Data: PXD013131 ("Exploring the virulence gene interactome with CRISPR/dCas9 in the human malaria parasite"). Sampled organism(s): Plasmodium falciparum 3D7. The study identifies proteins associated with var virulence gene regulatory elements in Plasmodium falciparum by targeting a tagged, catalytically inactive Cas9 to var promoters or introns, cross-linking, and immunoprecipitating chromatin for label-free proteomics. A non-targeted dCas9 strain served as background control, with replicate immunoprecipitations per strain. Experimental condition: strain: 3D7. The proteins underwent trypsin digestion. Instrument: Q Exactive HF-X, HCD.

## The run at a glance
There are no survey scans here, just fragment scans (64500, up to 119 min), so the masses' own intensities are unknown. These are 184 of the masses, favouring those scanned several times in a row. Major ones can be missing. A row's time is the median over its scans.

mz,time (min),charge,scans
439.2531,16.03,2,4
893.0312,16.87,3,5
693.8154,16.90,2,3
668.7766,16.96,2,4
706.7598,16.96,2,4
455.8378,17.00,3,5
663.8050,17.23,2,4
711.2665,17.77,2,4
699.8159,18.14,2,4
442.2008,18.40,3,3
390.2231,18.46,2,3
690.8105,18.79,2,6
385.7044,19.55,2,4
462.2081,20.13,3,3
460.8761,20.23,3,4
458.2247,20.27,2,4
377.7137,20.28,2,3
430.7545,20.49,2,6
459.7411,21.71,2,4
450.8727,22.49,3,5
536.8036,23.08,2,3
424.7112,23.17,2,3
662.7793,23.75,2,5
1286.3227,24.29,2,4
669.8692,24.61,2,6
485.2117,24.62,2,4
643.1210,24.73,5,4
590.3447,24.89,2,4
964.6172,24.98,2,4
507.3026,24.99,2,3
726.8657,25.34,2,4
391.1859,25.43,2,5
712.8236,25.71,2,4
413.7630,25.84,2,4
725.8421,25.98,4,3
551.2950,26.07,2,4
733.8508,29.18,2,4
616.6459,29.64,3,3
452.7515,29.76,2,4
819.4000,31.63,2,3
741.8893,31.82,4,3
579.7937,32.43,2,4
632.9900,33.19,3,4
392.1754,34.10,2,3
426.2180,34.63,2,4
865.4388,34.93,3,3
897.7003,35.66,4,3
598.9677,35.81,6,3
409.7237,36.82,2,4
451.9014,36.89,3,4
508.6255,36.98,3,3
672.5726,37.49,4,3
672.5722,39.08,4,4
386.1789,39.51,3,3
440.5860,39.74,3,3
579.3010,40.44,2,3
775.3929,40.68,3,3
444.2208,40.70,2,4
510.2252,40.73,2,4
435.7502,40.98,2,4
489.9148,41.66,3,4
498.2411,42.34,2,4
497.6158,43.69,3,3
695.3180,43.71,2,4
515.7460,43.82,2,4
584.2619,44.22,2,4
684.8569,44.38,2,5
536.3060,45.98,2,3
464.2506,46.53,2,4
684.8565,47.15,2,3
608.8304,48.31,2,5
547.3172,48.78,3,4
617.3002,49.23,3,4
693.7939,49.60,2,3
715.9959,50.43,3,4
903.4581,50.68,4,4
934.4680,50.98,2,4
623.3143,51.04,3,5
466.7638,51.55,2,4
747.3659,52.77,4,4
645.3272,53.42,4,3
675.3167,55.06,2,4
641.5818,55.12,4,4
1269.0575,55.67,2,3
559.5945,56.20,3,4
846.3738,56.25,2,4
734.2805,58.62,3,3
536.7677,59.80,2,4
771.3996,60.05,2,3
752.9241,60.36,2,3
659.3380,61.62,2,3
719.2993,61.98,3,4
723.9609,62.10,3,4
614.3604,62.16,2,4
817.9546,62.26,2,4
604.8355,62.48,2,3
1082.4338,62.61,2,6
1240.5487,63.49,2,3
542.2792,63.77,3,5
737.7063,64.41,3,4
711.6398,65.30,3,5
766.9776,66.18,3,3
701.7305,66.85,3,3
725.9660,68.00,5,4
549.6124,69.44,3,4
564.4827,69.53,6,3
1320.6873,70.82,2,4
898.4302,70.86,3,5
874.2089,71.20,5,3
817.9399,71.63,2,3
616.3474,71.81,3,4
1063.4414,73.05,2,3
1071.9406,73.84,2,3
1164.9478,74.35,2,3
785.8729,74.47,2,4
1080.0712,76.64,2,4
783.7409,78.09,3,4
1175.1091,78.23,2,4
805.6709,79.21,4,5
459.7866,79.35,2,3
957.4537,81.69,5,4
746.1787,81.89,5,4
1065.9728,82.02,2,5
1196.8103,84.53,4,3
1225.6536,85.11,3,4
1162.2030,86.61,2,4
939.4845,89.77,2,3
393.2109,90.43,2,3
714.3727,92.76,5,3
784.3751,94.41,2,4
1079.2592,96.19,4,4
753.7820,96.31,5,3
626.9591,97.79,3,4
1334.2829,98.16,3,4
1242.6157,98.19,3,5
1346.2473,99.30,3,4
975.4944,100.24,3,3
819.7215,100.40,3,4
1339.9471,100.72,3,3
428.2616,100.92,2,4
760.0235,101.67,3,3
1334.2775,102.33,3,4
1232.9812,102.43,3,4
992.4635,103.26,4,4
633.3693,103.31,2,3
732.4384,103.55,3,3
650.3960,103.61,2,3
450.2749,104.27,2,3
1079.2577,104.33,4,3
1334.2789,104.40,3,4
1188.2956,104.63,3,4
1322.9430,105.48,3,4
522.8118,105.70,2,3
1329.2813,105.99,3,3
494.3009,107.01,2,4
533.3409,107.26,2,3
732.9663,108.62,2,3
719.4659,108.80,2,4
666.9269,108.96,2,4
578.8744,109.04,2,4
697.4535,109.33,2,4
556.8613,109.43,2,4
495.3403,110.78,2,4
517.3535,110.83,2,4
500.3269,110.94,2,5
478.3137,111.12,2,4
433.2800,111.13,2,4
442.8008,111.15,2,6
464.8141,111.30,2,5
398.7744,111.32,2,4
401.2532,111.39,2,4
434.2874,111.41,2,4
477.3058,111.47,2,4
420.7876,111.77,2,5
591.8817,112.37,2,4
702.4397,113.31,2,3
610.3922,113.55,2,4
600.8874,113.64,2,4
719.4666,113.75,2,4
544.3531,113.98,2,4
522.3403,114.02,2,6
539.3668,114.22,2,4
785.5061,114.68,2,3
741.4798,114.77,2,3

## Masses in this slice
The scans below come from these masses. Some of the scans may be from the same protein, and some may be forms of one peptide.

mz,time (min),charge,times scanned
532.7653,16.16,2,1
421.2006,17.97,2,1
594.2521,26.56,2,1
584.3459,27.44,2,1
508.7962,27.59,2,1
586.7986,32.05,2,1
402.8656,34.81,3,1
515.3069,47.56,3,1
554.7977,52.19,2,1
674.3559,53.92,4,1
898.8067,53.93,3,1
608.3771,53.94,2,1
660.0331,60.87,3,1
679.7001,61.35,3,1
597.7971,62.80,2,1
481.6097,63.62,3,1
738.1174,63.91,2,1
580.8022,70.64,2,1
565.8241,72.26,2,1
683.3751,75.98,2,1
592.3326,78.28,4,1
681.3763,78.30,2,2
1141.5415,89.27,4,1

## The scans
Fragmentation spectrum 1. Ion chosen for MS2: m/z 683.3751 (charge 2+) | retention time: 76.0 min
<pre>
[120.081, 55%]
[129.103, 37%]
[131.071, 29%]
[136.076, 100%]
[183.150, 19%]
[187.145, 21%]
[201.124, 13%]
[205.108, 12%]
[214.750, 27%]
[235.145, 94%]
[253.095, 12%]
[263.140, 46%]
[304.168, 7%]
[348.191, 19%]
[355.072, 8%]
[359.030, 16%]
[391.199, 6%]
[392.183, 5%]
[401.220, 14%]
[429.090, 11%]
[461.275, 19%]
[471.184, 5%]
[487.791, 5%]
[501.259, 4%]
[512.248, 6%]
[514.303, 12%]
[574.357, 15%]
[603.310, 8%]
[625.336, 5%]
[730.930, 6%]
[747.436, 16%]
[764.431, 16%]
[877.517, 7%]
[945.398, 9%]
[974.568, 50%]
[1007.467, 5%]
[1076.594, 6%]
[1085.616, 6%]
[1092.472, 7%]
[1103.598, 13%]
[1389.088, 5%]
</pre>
Peptide: VYEPLW(kyn)LIGSGK - 0.90
From: 40S ribosomal protein S16, putative (PF3D7_0813900, Q8IAX5)
Annotation: 348.191 [y4+], 461.275 [y5+], 574.357 [y6+], 764.431 [y7+], 877.517 [y8+], 974.568 [y9+], 487.791 [y9++], 263.140 [b2+], 392.183 [b3+], 129.103 [y1-H2O+], 625.336 [y11-NH3++], 235.145 [a2+], 304.168 [int LW(kyn)], 401.220 [int PLW(kyn)], 514.303 [int PLW(kyn)L], 136.076 [Y immonium]

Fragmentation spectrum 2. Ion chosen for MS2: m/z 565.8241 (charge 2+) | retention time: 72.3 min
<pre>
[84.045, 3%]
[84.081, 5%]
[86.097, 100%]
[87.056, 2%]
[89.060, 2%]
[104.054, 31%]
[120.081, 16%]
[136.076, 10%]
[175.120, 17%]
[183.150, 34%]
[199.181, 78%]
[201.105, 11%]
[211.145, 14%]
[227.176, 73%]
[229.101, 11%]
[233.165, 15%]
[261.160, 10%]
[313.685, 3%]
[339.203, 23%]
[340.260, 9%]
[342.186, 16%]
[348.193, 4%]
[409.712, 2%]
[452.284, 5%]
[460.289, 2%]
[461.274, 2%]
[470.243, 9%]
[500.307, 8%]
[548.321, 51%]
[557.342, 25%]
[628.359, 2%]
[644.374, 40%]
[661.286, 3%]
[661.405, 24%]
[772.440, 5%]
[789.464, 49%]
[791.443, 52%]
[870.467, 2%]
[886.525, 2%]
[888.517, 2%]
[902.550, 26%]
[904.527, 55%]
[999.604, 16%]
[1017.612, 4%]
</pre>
Peptide: MPIQIPYLR - 0.99
From: Plasmodium RESA N-terminal domain-containing protein (PF3D7_0831400, C0H4Z7)
Annotation: 175.120 [y1+], 548.321 [y4+], 661.405 [y5+], 789.464 [y6+], 902.550 [y7+], 999.604 [y8+], 500.307 [y8++], 229.101 [b2+], 342.186 [b3+], 470.243 [b4+], 644.374 [y5-NH3+], 772.440 [y6-NH3+], 201.105 [a2+], 183.150 [int PI-CO], 211.145 [int PI], 339.203 [int PIQ], 84.045 [Q-NH3 immonium], 86.097 [L/I immonium], 104.054 [M immonium], 136.076 [Y immonium]

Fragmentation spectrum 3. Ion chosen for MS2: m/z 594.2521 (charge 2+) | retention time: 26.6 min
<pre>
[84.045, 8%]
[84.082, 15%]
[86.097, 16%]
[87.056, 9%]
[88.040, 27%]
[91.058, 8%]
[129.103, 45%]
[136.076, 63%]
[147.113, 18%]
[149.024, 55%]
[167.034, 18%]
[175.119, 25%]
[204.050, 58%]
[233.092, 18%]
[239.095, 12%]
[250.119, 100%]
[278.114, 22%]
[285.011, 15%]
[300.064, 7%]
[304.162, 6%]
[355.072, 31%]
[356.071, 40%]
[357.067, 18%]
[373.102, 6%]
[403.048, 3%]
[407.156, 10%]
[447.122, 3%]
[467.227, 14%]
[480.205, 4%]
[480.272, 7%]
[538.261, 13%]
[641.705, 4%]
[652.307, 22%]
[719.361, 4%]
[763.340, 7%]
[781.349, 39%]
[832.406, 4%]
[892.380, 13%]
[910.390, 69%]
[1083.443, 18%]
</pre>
Peptide: NYEENAYER - 0.99
From: Plasmodium RESA N-terminal domain-containing protein (PF3D7_0801000, Q8IAK9)
Annotation: 175.119 [y1+], 304.162 [y2+], 467.227 [y3+], 538.261 [y4+], 652.307 [y5+], 781.349 [y6+], 910.390 [y7+], 278.114 [b2+], 407.156 [b3+], 763.340 [y6-H2O+], 892.380 [y7-H2O+], 87.056 [a1+], 250.119 [a2+], 84.045 [E-H2O immonium], 136.076 [Y immonium]

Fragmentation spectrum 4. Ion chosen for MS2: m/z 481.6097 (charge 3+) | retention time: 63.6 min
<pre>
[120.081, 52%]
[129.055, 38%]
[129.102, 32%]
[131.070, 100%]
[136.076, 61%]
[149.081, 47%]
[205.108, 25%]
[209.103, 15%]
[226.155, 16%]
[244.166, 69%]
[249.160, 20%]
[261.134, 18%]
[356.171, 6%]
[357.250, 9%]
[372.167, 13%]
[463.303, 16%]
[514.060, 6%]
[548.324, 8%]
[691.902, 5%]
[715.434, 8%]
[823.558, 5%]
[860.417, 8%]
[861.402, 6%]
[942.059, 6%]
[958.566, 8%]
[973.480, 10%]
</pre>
Peptide: IYAHFLNNILPK - 0.90
From: Dynamin-like protein, putative (PF3D7_1218500, Q8I5M3)
Annotation: 244.166 [y2+], 357.250 [y3+], 958.566 [y8+], 548.324 [y9++], 973.480 [b8+], 129.102 [y1-H2O+], 226.155 [y2-H2O+], 249.160 [a2+], 356.171 [int AHF], 372.167 [int YAH], 120.081 [F immonium], 136.076 [Y immonium]

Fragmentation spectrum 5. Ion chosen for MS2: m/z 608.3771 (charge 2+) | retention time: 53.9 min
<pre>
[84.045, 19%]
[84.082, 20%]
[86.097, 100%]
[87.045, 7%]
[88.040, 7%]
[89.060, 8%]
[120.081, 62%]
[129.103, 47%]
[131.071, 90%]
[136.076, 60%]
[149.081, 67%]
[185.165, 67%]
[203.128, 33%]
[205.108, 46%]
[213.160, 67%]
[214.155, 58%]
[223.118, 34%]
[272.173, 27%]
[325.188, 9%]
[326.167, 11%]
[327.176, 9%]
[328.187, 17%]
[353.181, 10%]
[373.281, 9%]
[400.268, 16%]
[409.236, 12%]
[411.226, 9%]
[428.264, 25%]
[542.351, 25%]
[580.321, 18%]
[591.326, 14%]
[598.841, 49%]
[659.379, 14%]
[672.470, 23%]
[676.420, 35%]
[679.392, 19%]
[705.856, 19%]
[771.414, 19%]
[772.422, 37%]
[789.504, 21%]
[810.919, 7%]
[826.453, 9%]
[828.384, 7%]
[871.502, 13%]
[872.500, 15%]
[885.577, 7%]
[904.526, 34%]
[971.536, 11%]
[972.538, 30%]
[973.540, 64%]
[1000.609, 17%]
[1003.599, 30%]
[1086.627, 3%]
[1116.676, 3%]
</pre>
Peptide: VLVDIYIPRK - 0.99
From: 40S ribosomal protein S21 (PF3D7_1144000, Q8IHS5)
Annotation: 400.268 [y3+], 676.420 [y5+], 789.504 [y6+], 904.526 [y7+], 1003.599 [y8+], 1116.676 [y9+], 213.160 [b2+], 129.103 [y1-H2O+], 659.379 [y5-NH3+], 185.165 [a2+], 328.187 [int LVD], 84.082 [K-NH3 immonium], 86.097 [L/I immonium], 88.040 [D immonium], 136.076 [Y immonium]

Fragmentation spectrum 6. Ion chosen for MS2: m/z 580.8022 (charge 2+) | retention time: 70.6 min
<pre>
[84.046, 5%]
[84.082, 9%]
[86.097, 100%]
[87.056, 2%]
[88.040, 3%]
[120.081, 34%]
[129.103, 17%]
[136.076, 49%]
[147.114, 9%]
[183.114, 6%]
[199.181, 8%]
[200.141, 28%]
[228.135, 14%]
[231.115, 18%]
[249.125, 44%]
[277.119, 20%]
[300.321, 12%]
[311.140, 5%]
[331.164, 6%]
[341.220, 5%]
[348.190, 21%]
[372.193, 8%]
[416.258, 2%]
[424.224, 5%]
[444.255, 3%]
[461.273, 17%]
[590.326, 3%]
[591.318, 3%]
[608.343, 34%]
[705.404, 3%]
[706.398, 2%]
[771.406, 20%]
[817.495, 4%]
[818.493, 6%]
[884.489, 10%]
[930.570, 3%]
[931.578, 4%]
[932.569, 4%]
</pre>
Peptide: EFLYFINSK - 0.99
From: Plasmodium RESA N-terminal domain-containing protein (PF3D7_0801000, Q8IAK9)
Annotation: 147.114 [y1+], 348.190 [y3+], 461.273 [y4+], 608.343 [y5+], 771.406 [y6+], 884.489 [y7+], 277.119 [b2+], 129.103 [y1-H2O+], 331.164 [y3-NH3+], 590.326 [y5-H2O+], 591.318 [y5-NH3+], 372.193 [b3-H2O+], 249.125 [a2+], 200.141 [int IN-CO], 228.135 [int IN], 311.140 [int YF], 424.224 [int FLY], 84.046 [E-H2O immonium], 84.082 [K-NH3 immonium], 86.097 [L/I immonium], 87.056 [N immonium], 120.081 [F immonium], 136.076 [Y immonium]

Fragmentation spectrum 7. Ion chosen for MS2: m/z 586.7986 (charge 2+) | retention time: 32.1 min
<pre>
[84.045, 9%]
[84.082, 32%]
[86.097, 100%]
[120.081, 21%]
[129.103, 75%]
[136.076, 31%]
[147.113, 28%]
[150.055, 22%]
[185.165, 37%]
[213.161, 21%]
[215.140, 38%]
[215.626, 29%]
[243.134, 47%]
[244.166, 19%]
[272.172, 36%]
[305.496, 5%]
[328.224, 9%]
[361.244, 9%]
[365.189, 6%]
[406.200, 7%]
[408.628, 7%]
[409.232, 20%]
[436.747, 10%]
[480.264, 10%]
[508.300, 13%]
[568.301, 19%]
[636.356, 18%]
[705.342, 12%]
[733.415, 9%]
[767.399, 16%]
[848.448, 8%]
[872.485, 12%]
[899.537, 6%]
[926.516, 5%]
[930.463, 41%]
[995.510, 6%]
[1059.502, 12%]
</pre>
Peptide: IEYMQVHPR - 0.99
From: Inner membrane complex protein (PF3D7_1345600, A0A5K1K8Y1)
Annotation: 272.172 [y2+], 409.232 [y3+], 508.300 [y4+], 636.356 [y5+], 767.399 [y6+], 930.463 [y7+], 1059.502 [y8+], 243.134 [b2+], 406.200 [b3+], 215.140 [a2+], 84.045 [E-H2O immonium], 86.097 [L/I immonium], 136.076 [Y immonium]

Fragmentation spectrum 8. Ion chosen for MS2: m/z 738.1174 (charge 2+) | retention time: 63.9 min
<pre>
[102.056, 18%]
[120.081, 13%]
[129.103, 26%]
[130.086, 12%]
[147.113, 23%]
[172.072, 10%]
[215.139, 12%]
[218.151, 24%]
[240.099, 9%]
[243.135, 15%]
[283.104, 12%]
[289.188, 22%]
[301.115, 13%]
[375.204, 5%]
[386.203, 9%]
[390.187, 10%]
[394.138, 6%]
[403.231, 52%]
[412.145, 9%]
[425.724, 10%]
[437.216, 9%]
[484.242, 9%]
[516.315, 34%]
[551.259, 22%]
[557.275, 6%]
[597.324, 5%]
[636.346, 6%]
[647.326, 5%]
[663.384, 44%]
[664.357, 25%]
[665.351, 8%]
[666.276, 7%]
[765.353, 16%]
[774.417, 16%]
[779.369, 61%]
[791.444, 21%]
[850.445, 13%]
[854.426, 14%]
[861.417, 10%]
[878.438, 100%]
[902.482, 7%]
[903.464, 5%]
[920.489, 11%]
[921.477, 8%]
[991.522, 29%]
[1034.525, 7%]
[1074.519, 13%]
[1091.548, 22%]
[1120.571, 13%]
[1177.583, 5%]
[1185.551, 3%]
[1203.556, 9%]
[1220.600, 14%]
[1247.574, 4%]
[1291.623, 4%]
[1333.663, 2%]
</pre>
Peptide: none found
Seems to contain ions of: LGEHNIDVLEGNEQFINAAK (3+), giving 147.113 [y1+], 218.151 [y2+], 289.188 [y3+], 403.231 [y4+], 437.216 [b4+], 516.315 [y5+], 551.259 [b5+], 663.384 [y6+], 779.369 [b7+], 791.444 [y7+], 878.438 [b8+], 920.489 [y8+], 991.522 [b9+], 1034.525 [y9+], 1091.548 [y10+], 1177.583 [b11+], 1291.623 [b12+]

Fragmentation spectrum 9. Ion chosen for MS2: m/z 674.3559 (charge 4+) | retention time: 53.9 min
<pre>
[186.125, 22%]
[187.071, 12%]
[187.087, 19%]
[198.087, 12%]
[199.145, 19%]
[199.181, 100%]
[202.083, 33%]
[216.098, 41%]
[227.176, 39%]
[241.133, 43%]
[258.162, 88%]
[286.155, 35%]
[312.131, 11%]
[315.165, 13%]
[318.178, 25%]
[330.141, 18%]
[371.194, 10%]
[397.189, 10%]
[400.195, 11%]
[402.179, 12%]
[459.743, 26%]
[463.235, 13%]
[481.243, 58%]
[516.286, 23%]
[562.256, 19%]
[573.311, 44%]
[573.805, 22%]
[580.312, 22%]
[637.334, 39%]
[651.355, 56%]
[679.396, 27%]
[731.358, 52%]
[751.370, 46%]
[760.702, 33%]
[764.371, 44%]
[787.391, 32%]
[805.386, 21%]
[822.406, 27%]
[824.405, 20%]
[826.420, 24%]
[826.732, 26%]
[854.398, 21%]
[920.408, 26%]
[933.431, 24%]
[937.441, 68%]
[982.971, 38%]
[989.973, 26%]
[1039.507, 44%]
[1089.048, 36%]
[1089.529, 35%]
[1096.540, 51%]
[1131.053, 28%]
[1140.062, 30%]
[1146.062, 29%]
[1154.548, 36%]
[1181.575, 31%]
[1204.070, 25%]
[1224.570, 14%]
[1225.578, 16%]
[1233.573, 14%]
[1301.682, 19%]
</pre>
Peptide: LIPAKEHGAVQINVGMVDANGVYNGK - 0.90
From: 40S ribosomal protein S21 (PF3D7_1144000, Q8IHS5)
Annotation: 318.178 [y3+], 481.243 [y4+], 580.312 [y5+], 637.334 [y6+], 751.370 [y7+], 822.406 [y8+], 937.441 [y9+], 1224.570 [y12+], 227.176 [b2+], 186.125 [y2-H2O+], 463.235 [y4-H2O+], 805.386 [y8-NH3+], 920.408 [y9-NH3+], 199.181 [a2+], 402.179 [int NVGM], 1225.578 [y12+ M+1]

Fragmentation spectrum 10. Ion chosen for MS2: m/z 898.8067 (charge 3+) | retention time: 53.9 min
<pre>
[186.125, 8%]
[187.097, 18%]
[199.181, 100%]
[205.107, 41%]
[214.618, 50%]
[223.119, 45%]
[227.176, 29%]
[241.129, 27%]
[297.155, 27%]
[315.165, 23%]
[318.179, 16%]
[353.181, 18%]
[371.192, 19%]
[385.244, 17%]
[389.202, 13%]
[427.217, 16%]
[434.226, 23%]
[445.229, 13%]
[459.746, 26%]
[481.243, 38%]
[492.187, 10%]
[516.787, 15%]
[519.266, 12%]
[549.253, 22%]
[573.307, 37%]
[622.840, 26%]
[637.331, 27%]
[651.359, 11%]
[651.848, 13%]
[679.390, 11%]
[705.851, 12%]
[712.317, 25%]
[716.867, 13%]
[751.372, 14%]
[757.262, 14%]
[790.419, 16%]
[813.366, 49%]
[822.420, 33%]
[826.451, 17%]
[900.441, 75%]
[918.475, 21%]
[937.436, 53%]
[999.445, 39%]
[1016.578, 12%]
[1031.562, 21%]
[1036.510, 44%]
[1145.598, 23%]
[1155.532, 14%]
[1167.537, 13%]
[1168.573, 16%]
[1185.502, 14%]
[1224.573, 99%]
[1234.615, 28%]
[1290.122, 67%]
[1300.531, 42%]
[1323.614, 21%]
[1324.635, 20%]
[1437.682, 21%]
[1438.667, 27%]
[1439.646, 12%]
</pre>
The same neutral mass as scan 9, in a different charge state and at about the same time. Shared peaks include that scan's b2+, y3+, y4+, y6+, y7+, y8+, y9+ and y12+.
Peptide: LIPAKEHGAVQINVGMVDANGVYNGK - 0.99
From: 40S ribosomal protein S21 (PF3D7_1144000, Q8IHS5)
Annotation: 318.179 [y3+], 481.243 [y4+], 637.331 [y6+], 751.372 [y7+], 822.420 [y8+], 937.436 [y9+], 1036.510 [y10+], 1167.537 [y11+], 1224.573 [y12+], 1323.614 [y13+], 1437.682 [y14+], 1234.615 [y24++], 227.176 [b2+], 1016.578 [b10+], 186.125 [y2-H2O+], 199.181 [a2+]

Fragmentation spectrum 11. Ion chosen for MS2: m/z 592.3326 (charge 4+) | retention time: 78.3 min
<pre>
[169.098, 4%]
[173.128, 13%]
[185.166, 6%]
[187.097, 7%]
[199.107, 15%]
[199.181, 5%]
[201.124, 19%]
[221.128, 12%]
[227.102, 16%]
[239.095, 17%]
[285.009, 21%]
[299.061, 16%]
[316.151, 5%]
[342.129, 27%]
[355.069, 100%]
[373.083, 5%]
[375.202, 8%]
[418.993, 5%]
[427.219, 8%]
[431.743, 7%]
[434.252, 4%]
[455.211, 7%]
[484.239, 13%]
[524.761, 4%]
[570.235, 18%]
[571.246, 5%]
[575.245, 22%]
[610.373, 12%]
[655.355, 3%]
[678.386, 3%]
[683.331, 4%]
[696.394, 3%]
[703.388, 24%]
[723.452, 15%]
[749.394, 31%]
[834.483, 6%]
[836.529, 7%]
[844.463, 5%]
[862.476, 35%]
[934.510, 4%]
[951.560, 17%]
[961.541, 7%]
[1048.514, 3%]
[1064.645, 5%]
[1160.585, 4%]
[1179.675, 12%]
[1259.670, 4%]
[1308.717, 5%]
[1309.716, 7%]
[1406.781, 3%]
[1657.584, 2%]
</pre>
Peptide: KHPALSDIVPEDIDILNHLVK - 0.99
From: Nucleosome assembly protein (PF3D7_0919000, Q8I2W3)
Annotation: 610.373 [y5+], 723.452 [y6+], 836.529 [y7+], 951.560 [y8+], 1064.645 [y9+], 1179.675 [y10+], 1308.717 [y11+], 703.388 [y12++], 434.252 [b4+], 749.394 [b7+], 375.202 [b7++], 862.476 [b8+], 431.743 [b8++], 961.541 [b9+], 844.463 [b8-H2O+], 834.483 [a8+], 316.151 [int LSD], 342.129 [int PED], 455.211 [int PEDI], 484.239 [int PALSD], 1309.716 [y11+ M+1]

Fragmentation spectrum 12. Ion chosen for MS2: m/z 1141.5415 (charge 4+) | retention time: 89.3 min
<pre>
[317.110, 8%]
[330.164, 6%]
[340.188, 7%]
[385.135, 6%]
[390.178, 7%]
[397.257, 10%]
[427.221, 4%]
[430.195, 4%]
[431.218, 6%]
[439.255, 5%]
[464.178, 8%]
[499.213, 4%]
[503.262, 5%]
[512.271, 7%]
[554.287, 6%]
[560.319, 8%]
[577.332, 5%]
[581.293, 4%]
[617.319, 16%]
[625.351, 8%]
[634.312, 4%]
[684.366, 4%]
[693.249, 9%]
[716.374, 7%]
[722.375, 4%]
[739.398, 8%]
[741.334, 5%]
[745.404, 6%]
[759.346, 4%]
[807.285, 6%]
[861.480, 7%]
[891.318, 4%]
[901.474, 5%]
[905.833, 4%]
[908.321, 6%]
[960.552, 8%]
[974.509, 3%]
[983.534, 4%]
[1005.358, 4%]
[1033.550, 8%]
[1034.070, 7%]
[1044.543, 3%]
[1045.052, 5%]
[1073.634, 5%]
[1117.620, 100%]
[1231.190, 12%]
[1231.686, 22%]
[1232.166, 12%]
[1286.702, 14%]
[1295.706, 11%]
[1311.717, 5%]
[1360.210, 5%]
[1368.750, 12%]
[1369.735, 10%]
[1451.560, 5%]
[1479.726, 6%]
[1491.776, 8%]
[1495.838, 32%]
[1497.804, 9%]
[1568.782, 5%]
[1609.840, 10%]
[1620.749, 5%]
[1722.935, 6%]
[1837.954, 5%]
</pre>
Peptide: NSDFNDNTNNSNNMNMFQNLPATLELNPSHTIVTSIYHLK - 0.90
From: Heat shock protein 90, putative (PF3D7_1118200, Q8III6)
Annotation: 397.257 [y3+], 560.319 [y4+], 861.480 [y7+], 960.552 [y8+], 1073.634 [y9+], 1311.717 [y11+], 1495.838 [y13+], 1609.840 [y14+], 1722.935 [y15+], 1033.550 [y18++], 1117.620 [y20++], 745.404 [y20+++], 1231.190 [y22++], 1368.750 [y24++], 317.110 [b3+], 464.178 [b4+], 693.249 [b6+], 807.285 [b7+], 908.321 [b8+], 1451.560 [b13+], 739.398 [y13-H2O++], 1286.702 [y23-NH3++], 1360.210 [y24-NH3++], 891.318 [b8-NH3+], 1005.358 [b9-NH3+], 390.178 [int FQN], 503.262 [int FQNL], 512.271 [int PATLE], 1231.686 [y22++ M+1]

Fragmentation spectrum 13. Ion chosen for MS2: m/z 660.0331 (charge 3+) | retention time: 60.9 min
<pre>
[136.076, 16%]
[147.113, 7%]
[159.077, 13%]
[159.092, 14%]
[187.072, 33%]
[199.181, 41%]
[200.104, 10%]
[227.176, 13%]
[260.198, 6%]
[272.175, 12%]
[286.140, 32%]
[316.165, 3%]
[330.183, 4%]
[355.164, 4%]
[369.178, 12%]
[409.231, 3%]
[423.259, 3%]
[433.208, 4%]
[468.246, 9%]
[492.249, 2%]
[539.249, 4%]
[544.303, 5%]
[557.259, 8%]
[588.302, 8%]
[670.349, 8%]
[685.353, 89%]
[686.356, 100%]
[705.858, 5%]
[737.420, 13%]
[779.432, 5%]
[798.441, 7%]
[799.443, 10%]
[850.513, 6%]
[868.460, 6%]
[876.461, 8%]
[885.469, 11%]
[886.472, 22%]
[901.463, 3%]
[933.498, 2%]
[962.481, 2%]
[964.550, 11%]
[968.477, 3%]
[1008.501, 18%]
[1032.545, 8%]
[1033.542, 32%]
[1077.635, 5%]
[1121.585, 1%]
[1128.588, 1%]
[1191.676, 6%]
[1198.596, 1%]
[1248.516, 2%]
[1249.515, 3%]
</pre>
Peptide: IIETSDKNINLSLNYIK - 0.99
From: 60S ribosomal subunit protein L24, putative (PF3D7_0506100, Q8I441)
Annotation: 147.113 [y1+], 260.198 [y2+], 423.259 [y3+], 737.420 [y6+], 850.513 [y7+], 964.550 [y8+], 1077.635 [y9+], 1191.676 [y10+], 876.461 [y15++], 227.176 [b2+], 544.303 [b5+], 901.463 [b8+], 1128.588 [b10+], 199.181 [a2+], 136.076 [Y immonium]
Probable second peptide in the scan: DAVFSLPPTNEK (2+), giving 187.072 [b2+], 286.140 [b3+], 433.208 [b4+], 588.302 [y5+], 685.353 [y6+], 798.441 [y7+], 885.469 [y8+], 1032.545 [y9+]

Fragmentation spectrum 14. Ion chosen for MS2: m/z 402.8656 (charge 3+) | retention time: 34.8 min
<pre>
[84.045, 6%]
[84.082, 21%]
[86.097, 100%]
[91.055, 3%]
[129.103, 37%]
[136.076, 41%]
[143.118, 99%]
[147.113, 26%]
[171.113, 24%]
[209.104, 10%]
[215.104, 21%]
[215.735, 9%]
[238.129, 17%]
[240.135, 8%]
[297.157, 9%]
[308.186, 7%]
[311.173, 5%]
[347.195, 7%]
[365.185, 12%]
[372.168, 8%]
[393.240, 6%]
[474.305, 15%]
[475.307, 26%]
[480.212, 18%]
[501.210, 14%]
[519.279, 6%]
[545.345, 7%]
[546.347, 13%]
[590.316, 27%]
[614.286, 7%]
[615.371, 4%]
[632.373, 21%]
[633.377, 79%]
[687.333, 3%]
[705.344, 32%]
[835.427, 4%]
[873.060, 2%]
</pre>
Peptide: YAHEIIDSMK - 0.99
From: Plasmodium RESA N-terminal domain-containing protein (PF3D7_0831400, C0H4Z7)
Annotation: 147.113 [y1+], 365.185 [y3+], 480.212 [y4+], 835.427 [y7+], 372.168 [b3+], 501.210 [b4+], 129.103 [y1-H2O+], 84.045 [E-H2O immonium], 84.082 [K-NH3 immonium], 86.097 [L/I immonium], 136.076 [Y immonium]

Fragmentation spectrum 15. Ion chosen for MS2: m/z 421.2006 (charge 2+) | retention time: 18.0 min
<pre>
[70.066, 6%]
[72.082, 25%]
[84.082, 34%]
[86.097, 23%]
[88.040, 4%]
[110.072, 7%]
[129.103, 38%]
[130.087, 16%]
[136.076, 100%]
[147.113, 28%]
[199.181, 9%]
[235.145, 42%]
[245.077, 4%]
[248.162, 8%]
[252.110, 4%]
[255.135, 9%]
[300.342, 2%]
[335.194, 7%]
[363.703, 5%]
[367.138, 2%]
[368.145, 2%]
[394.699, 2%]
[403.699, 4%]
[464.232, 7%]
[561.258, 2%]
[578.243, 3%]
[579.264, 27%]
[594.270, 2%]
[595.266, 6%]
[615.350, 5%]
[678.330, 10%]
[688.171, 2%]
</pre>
Peptide: YVDESTK - 0.99
From: 40S ribosomal protein S16, putative (PF3D7_0813900, Q8IAX5)
Annotation: 147.113 [y1+], 248.162 [y2+], 335.194 [y3+], 464.232 [y4+], 579.264 [y5+], 678.330 [y6+], 129.103 [y1-H2O+], 130.087 [y1-NH3+], 561.258 [y5-H2O+], 235.145 [a2+], 245.077 [int DE], 72.082 [V immonium], 84.082 [K-NH3 immonium], 88.040 [D immonium], 136.076 [Y immonium]

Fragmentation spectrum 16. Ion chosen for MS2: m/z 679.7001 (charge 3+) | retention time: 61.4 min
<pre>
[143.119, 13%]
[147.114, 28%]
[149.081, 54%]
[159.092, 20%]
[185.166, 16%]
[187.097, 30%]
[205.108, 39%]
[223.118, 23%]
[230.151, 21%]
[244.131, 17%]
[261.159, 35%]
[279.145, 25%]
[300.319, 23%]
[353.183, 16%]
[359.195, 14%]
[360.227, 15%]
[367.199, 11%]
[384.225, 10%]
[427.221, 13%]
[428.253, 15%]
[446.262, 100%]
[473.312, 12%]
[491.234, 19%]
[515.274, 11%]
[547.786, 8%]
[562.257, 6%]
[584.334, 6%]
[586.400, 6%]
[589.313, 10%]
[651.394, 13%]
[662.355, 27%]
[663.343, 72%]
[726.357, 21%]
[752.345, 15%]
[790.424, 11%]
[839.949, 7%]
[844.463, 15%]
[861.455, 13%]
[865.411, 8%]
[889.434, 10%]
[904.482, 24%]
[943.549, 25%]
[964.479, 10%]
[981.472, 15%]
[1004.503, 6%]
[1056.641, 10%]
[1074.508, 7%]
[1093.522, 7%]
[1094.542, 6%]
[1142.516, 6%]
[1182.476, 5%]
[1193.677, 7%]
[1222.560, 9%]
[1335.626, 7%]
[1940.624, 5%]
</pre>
Peptide: TKELNEEHIVEEILVNK - 0.99
From: Heat shock protein 90, putative (PF3D7_1118200, Q8III6)
Annotation: 147.114 [y1+], 261.159 [y2+], 360.227 [y3+], 473.312 [y4+], 586.400 [y5+], 943.549 [y8+], 1056.641 [y9+], 1193.677 [y10+], 839.949 [y14++], 904.482 [y15++], 230.151 [b2+], 359.195 [b3+], 981.472 [b8+], 491.234 [b8++], 1094.542 [b9+], 547.786 [b9++], 726.357 [b12++], 244.131 [y2-NH3+]

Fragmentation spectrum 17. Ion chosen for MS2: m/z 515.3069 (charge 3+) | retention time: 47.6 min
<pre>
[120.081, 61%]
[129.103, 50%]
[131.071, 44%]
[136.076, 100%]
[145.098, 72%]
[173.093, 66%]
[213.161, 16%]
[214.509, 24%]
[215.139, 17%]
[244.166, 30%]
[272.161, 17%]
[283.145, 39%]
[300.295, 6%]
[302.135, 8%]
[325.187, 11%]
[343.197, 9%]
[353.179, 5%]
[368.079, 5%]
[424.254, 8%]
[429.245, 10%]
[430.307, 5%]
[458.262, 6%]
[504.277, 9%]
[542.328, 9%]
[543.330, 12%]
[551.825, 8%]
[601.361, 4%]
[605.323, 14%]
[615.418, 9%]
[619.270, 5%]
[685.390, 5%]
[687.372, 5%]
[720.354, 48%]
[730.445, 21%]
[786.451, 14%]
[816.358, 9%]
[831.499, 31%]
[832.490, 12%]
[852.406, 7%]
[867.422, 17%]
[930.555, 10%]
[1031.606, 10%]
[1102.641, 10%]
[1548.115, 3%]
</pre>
Peptide: TAVAVATVTN(deam)GKGLIK - 0.99
From: 40S ribosomal protein S16, putative (PF3D7_0813900, Q8IAX5)
Annotation: 430.307 [y4+], 615.418 [y6+], 730.445 [y7+], 831.499 [y8+], 930.555 [y9+], 1031.606 [y10+], 1102.641 [y11+], 551.825 [y11++], 601.361 [y12++], 173.093 [b2+], 272.161 [b3+], 343.197 [b4+], 129.103 [y1-H2O+], 325.187 [b4-H2O+], 424.254 [b5-H2O+], 145.098 [a2+], 244.166 [a3+]

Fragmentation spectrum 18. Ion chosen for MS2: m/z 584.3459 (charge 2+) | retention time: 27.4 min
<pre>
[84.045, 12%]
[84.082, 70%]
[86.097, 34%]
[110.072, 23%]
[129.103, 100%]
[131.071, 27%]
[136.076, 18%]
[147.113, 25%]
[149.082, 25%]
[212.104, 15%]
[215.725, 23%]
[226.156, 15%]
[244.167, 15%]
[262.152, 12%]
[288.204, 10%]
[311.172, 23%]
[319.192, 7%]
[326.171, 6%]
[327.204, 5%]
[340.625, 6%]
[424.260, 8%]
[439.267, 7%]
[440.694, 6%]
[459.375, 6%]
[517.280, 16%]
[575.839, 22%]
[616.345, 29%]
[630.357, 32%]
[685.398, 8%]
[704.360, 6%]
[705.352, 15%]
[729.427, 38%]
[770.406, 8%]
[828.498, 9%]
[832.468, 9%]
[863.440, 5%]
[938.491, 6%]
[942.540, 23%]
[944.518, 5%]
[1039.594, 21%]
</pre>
Peptide: KPNVIVSTPGR - 0.99
From: ATP-dependent RNA helicase DDX47, putative (PF3D7_0218400, O96264)
Annotation: 517.280 [y5+], 616.345 [y6+], 729.427 [y7+], 828.498 [y8+], 942.540 [y9+], 1039.594 [y10+], 226.156 [b2+], 439.267 [b4+], 575.839 [parent-NH3++], 311.172 [int PNV], 327.204 [int NVI], 424.260 [int PNVI], 84.082 [K-NH3 immonium], 86.097 [L/I immonium]

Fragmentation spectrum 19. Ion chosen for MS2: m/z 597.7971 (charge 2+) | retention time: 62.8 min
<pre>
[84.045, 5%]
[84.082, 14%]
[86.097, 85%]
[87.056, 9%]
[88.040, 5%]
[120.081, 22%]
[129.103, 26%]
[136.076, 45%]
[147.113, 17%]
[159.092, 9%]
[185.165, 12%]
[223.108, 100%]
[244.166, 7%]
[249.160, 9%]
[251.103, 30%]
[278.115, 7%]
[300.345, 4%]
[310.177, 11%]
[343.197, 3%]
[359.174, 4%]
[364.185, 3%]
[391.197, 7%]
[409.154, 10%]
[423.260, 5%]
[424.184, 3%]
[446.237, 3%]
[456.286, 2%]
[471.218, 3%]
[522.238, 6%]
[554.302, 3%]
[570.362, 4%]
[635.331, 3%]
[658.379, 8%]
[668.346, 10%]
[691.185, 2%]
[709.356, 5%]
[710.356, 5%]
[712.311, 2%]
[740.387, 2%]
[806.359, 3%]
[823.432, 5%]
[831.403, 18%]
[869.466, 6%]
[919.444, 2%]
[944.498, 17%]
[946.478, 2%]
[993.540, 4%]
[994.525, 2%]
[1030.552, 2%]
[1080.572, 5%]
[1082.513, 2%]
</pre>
Peptide: SYLYNMLYK - 0.99
From: Heat shock protein 90, putative (PF3D7_1118200, Q8III6)
Annotation: 147.113 [y1+], 310.177 [y2+], 423.260 [y3+], 554.302 [y4+], 668.346 [y5+], 831.403 [y6+], 944.498 [y7+], 251.103 [b2+], 364.185 [b3+], 129.103 [y1-H2O+], 223.108 [a2+], 278.115 [int YN], 359.174 [int NML], 391.197 [int LYN], 409.154 [int YNM], 522.238 [int LYNM], 84.082 [K-NH3 immonium], 86.097 [L/I immonium], 87.056 [N immonium], 136.076 [Y immonium]

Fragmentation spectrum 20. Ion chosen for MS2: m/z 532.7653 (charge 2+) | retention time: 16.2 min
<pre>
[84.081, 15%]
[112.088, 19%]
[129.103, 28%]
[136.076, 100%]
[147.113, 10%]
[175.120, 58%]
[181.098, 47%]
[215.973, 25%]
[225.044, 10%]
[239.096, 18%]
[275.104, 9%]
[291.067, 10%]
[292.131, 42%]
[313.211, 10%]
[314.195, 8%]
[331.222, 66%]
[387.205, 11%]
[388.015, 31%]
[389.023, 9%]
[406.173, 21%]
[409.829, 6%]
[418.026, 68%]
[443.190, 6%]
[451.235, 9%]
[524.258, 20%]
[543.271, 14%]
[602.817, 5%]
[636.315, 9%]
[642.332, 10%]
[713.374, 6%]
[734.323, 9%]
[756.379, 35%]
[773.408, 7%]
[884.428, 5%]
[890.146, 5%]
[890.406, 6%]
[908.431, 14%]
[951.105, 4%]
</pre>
Peptide: YQNVNDRR - 0.98
From: Plasmodium RESA N-terminal domain-containing protein (PF3D7_0801000, Q8IAK9)
Annotation: 175.120 [y1+], 331.222 [y2+], 773.408 [y6+], 387.205 [y6++], 451.235 [y7++], 292.131 [b2+], 406.173 [b3+], 890.406 [b7+], 313.211 [y2-H2O+], 314.195 [y2-NH3+], 543.271 [y4-NH3+], 642.332 [y5-NH3+], 756.379 [y6-NH3+], 884.428 [y7-NH3+], 275.104 [b2-NH3+], 524.258 [parent-NH3++], 443.190 [int NVND], 112.088 [R-NH3 immonium], 136.076 [Y immonium]

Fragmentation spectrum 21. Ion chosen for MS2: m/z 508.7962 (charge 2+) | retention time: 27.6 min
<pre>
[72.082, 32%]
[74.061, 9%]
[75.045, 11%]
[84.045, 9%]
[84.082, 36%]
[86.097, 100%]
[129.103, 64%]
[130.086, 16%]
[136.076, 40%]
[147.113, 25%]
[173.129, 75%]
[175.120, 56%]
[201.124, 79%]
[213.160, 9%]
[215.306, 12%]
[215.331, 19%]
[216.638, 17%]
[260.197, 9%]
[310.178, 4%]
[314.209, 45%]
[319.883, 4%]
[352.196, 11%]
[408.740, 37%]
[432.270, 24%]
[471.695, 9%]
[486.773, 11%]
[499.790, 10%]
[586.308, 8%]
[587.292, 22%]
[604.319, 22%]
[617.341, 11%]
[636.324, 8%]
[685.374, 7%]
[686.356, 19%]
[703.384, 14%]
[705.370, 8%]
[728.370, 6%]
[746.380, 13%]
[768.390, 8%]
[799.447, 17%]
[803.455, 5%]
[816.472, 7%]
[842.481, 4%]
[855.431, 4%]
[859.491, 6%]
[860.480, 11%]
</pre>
Peptide: SLLVGDTRR - 0.99
From: 40S ribosomal protein S16, putative (PF3D7_0813900, Q8IAX5)
Annotation: 175.120 [y1+], 432.270 [y3+], 604.319 [y5+], 703.384 [y6+], 352.196 [y6++], 816.472 [y7+], 408.740 [y7++], 201.124 [b2+], 314.209 [b3+], 842.481 [b8+], 586.308 [y5-H2O+], 587.292 [y5-NH3+], 685.374 [y6-H2O+], 686.356 [y6-NH3+], 799.447 [y7-NH3+], 173.129 [a2+], 499.790 [parent-H2O++], 213.160 [int LV], 72.082 [V immonium], 74.061 [T immonium], 86.097 [L/I immonium]

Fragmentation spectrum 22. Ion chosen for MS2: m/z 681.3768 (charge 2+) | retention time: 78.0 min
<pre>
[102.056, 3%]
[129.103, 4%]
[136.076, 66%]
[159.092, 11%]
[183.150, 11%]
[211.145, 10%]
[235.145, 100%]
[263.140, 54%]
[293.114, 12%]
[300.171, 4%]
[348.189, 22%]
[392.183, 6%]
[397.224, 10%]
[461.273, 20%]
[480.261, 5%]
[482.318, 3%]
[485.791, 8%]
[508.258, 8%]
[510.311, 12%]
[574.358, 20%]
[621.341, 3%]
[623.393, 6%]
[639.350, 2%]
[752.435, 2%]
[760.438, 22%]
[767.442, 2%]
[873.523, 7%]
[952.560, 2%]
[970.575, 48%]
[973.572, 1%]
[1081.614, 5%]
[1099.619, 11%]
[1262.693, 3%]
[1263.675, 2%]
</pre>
Compared with scan 1, the neutral mass is about 4.00 Da lighter. Recurring here: that scan's b2+, b3+, y4+, y5+ and y6+. Moved by the same mass, divided by the ion's charge: scan 1's y7+ to 760.438, y8+ to 873.523, y9+ to 970.575, y9++ to 485.791.
Peptide: VYEPLWLIGSGK - 0.99
From: 40S ribosomal protein S16, putative (PF3D7_0813900, Q8IAX5)
Annotation: 348.189 [y4+], 461.273 [y5+], 574.358 [y6+], 760.438 [y7+], 873.523 [y8+], 970.575 [y9+], 485.791 [y9++], 1099.619 [y10+], 1262.693 [y11+], 263.140 [b2+], 392.183 [b3+], 129.103 [y1-H2O+], 952.560 [y9-H2O+], 1081.614 [y10-H2O+], 235.145 [a2+], 183.150 [int PL-CO], 211.145 [int PL], 293.114 [int YE], 300.171 [int LW], 397.224 [int PLW], 510.311 [int PLWL], 623.393 [int PLWLI], 102.056 [E immonium], 136.076 [Y immonium], 159.092 [W immonium]

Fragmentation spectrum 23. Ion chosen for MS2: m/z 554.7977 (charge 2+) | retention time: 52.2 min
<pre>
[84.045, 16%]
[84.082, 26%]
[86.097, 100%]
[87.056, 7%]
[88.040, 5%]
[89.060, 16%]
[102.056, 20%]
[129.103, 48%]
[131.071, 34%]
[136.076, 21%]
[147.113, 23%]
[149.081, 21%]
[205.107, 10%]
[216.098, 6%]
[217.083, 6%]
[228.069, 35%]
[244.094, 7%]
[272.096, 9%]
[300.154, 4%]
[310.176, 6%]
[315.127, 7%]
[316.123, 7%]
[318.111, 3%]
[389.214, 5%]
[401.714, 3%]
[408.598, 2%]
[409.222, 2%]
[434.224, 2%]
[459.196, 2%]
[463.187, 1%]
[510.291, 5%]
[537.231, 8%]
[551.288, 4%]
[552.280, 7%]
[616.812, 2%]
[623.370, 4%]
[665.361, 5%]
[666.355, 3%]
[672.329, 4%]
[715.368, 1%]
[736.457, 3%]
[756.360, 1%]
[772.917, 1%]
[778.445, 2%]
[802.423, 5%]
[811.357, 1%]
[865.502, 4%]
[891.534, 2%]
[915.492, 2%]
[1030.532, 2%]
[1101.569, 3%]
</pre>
Peptide: NEEIISIYK - 0.99
From: Uncharacterized protein (PF3D7_1121100, Q8IIF6)
Annotation: 147.113 [y1+], 310.176 [y2+], 510.291 [y4+], 623.370 [y5+], 736.457 [y6+], 865.502 [y7+], 244.094 [b2+], 129.103 [y1-H2O+], 87.056 [a1+], 216.098 [a2+], 84.045 [E-H2O immonium], 84.082 [K-NH3 immonium], 86.097 [L/I immonium], 102.056 [E immonium], 136.076 [Y immonium]

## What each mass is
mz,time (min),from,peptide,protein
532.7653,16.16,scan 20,YQNVNDRR,Plasmodium RESA N-terminal domain-containing protein (Q8IAK9)
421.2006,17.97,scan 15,YVDESTK,"40S ribosomal protein S16, putative (Q8IAX5)"
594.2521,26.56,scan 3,NYEENAYER,Plasmodium RESA N-terminal domain-containing protein (Q8IAK9)
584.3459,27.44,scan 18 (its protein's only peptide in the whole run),KPNVIVSTPGR,"ATP-dependent RNA helicase DDX47, putative (O96264) (rests on one peptide)"
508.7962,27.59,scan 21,SLLVGDTRR,"40S ribosomal protein S16, putative (Q8IAX5)"
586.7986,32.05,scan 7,IEYMQVHPR,Inner membrane complex protein (A0A5K1K8Y1)
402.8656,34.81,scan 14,YAHEIIDSMK,Plasmodium RESA N-terminal domain-containing protein (C0H4Z7)
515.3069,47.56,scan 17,TAVAVATVTN(deam)GKGLIK,"40S ribosomal protein S16, putative (Q8IAX5)"
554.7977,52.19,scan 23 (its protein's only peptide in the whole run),NEEIISIYK,Uncharacterized protein (Q8IIF6) (rests on one peptide)
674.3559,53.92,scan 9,LIPAKEHGAVQINVGMVDANGVYNGK,40S ribosomal protein S21 (Q8IHS5)
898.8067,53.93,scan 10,LIPAKEHGAVQINVGMVDANGVYNGK,40S ribosomal protein S21 (Q8IHS5)
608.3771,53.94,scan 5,VLVDIYIPRK,40S ribosomal protein S21 (Q8IHS5)
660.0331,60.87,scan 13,IIETSDKNINLSLNYIK,"60S ribosomal subunit protein L24, putative (Q8I441)"
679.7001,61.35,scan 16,TKELNEEHIVEEILVNK,"Heat shock protein 90, putative (Q8III6)"
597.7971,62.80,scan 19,SYLYNMLYK,"Heat shock protein 90, putative (Q8III6)"
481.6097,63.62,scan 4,IYAHFLNNILPK,"Dynamin-like protein, putative (Q8I5M3)"
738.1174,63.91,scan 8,unknown,-
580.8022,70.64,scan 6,EFLYFINSK,Plasmodium RESA N-terminal domain-containing protein (Q8IAK9)
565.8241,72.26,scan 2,MPIQIPYLR,Plasmodium RESA N-terminal domain-containing protein (C0H4Z7)
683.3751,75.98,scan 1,VYEPLW(kyn)LIGSGK,"40S ribosomal protein S16, putative (Q8IAX5)"
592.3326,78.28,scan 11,KHPALSDIVPEDIDILNHLVK,Nucleosome assembly protein (Q8I2W3)
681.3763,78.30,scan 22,VYEPLWLIGSGK,"40S ribosomal protein S16, putative (Q8IAX5)"
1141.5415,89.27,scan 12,NSDFNDNTNNSNNMNMFQNLPATLELNPSHTIVTSIYHLK,"Heat shock protein 90, putative (Q8III6)"

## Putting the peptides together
- Scans 1, 15, 17, 21 and 22: 4 peptides of 40S ribosomal protein S16, putative (PF3D7_0813900, Q8IAX5). These scans cover residues 16-31, 49-60, 97-103 and 116-124 of its 144 residues.
- Scans 2 and 14: 2 peptides of Plasmodium RESA N-terminal domain-containing protein (PF3D7_0831400, C0H4Z7). These scans cover residues 130-138 and 191-200 of its 302 residues.
- Scans 3, 6 and 20: 3 peptides of Plasmodium RESA N-terminal domain-containing protein (PF3D7_0801000, Q8IAK9). These scans cover residues 779-786, 972-980 and 1182-1190 of its 1219 residues.
- Scans 5, 9 and 10: 2 peptides of 40S ribosomal protein S21 (PF3D7_1144000, Q8IHS5). These scans cover residues 7-16 and 23-48 of its 82 residues.
- Scans 12, 16 and 19: 3 peptides of Heat shock protein 90, putative (PF3D7_1118200, Q8III6). These scans cover residues 438-454, 488-496 and 794-833 of its 930 residues.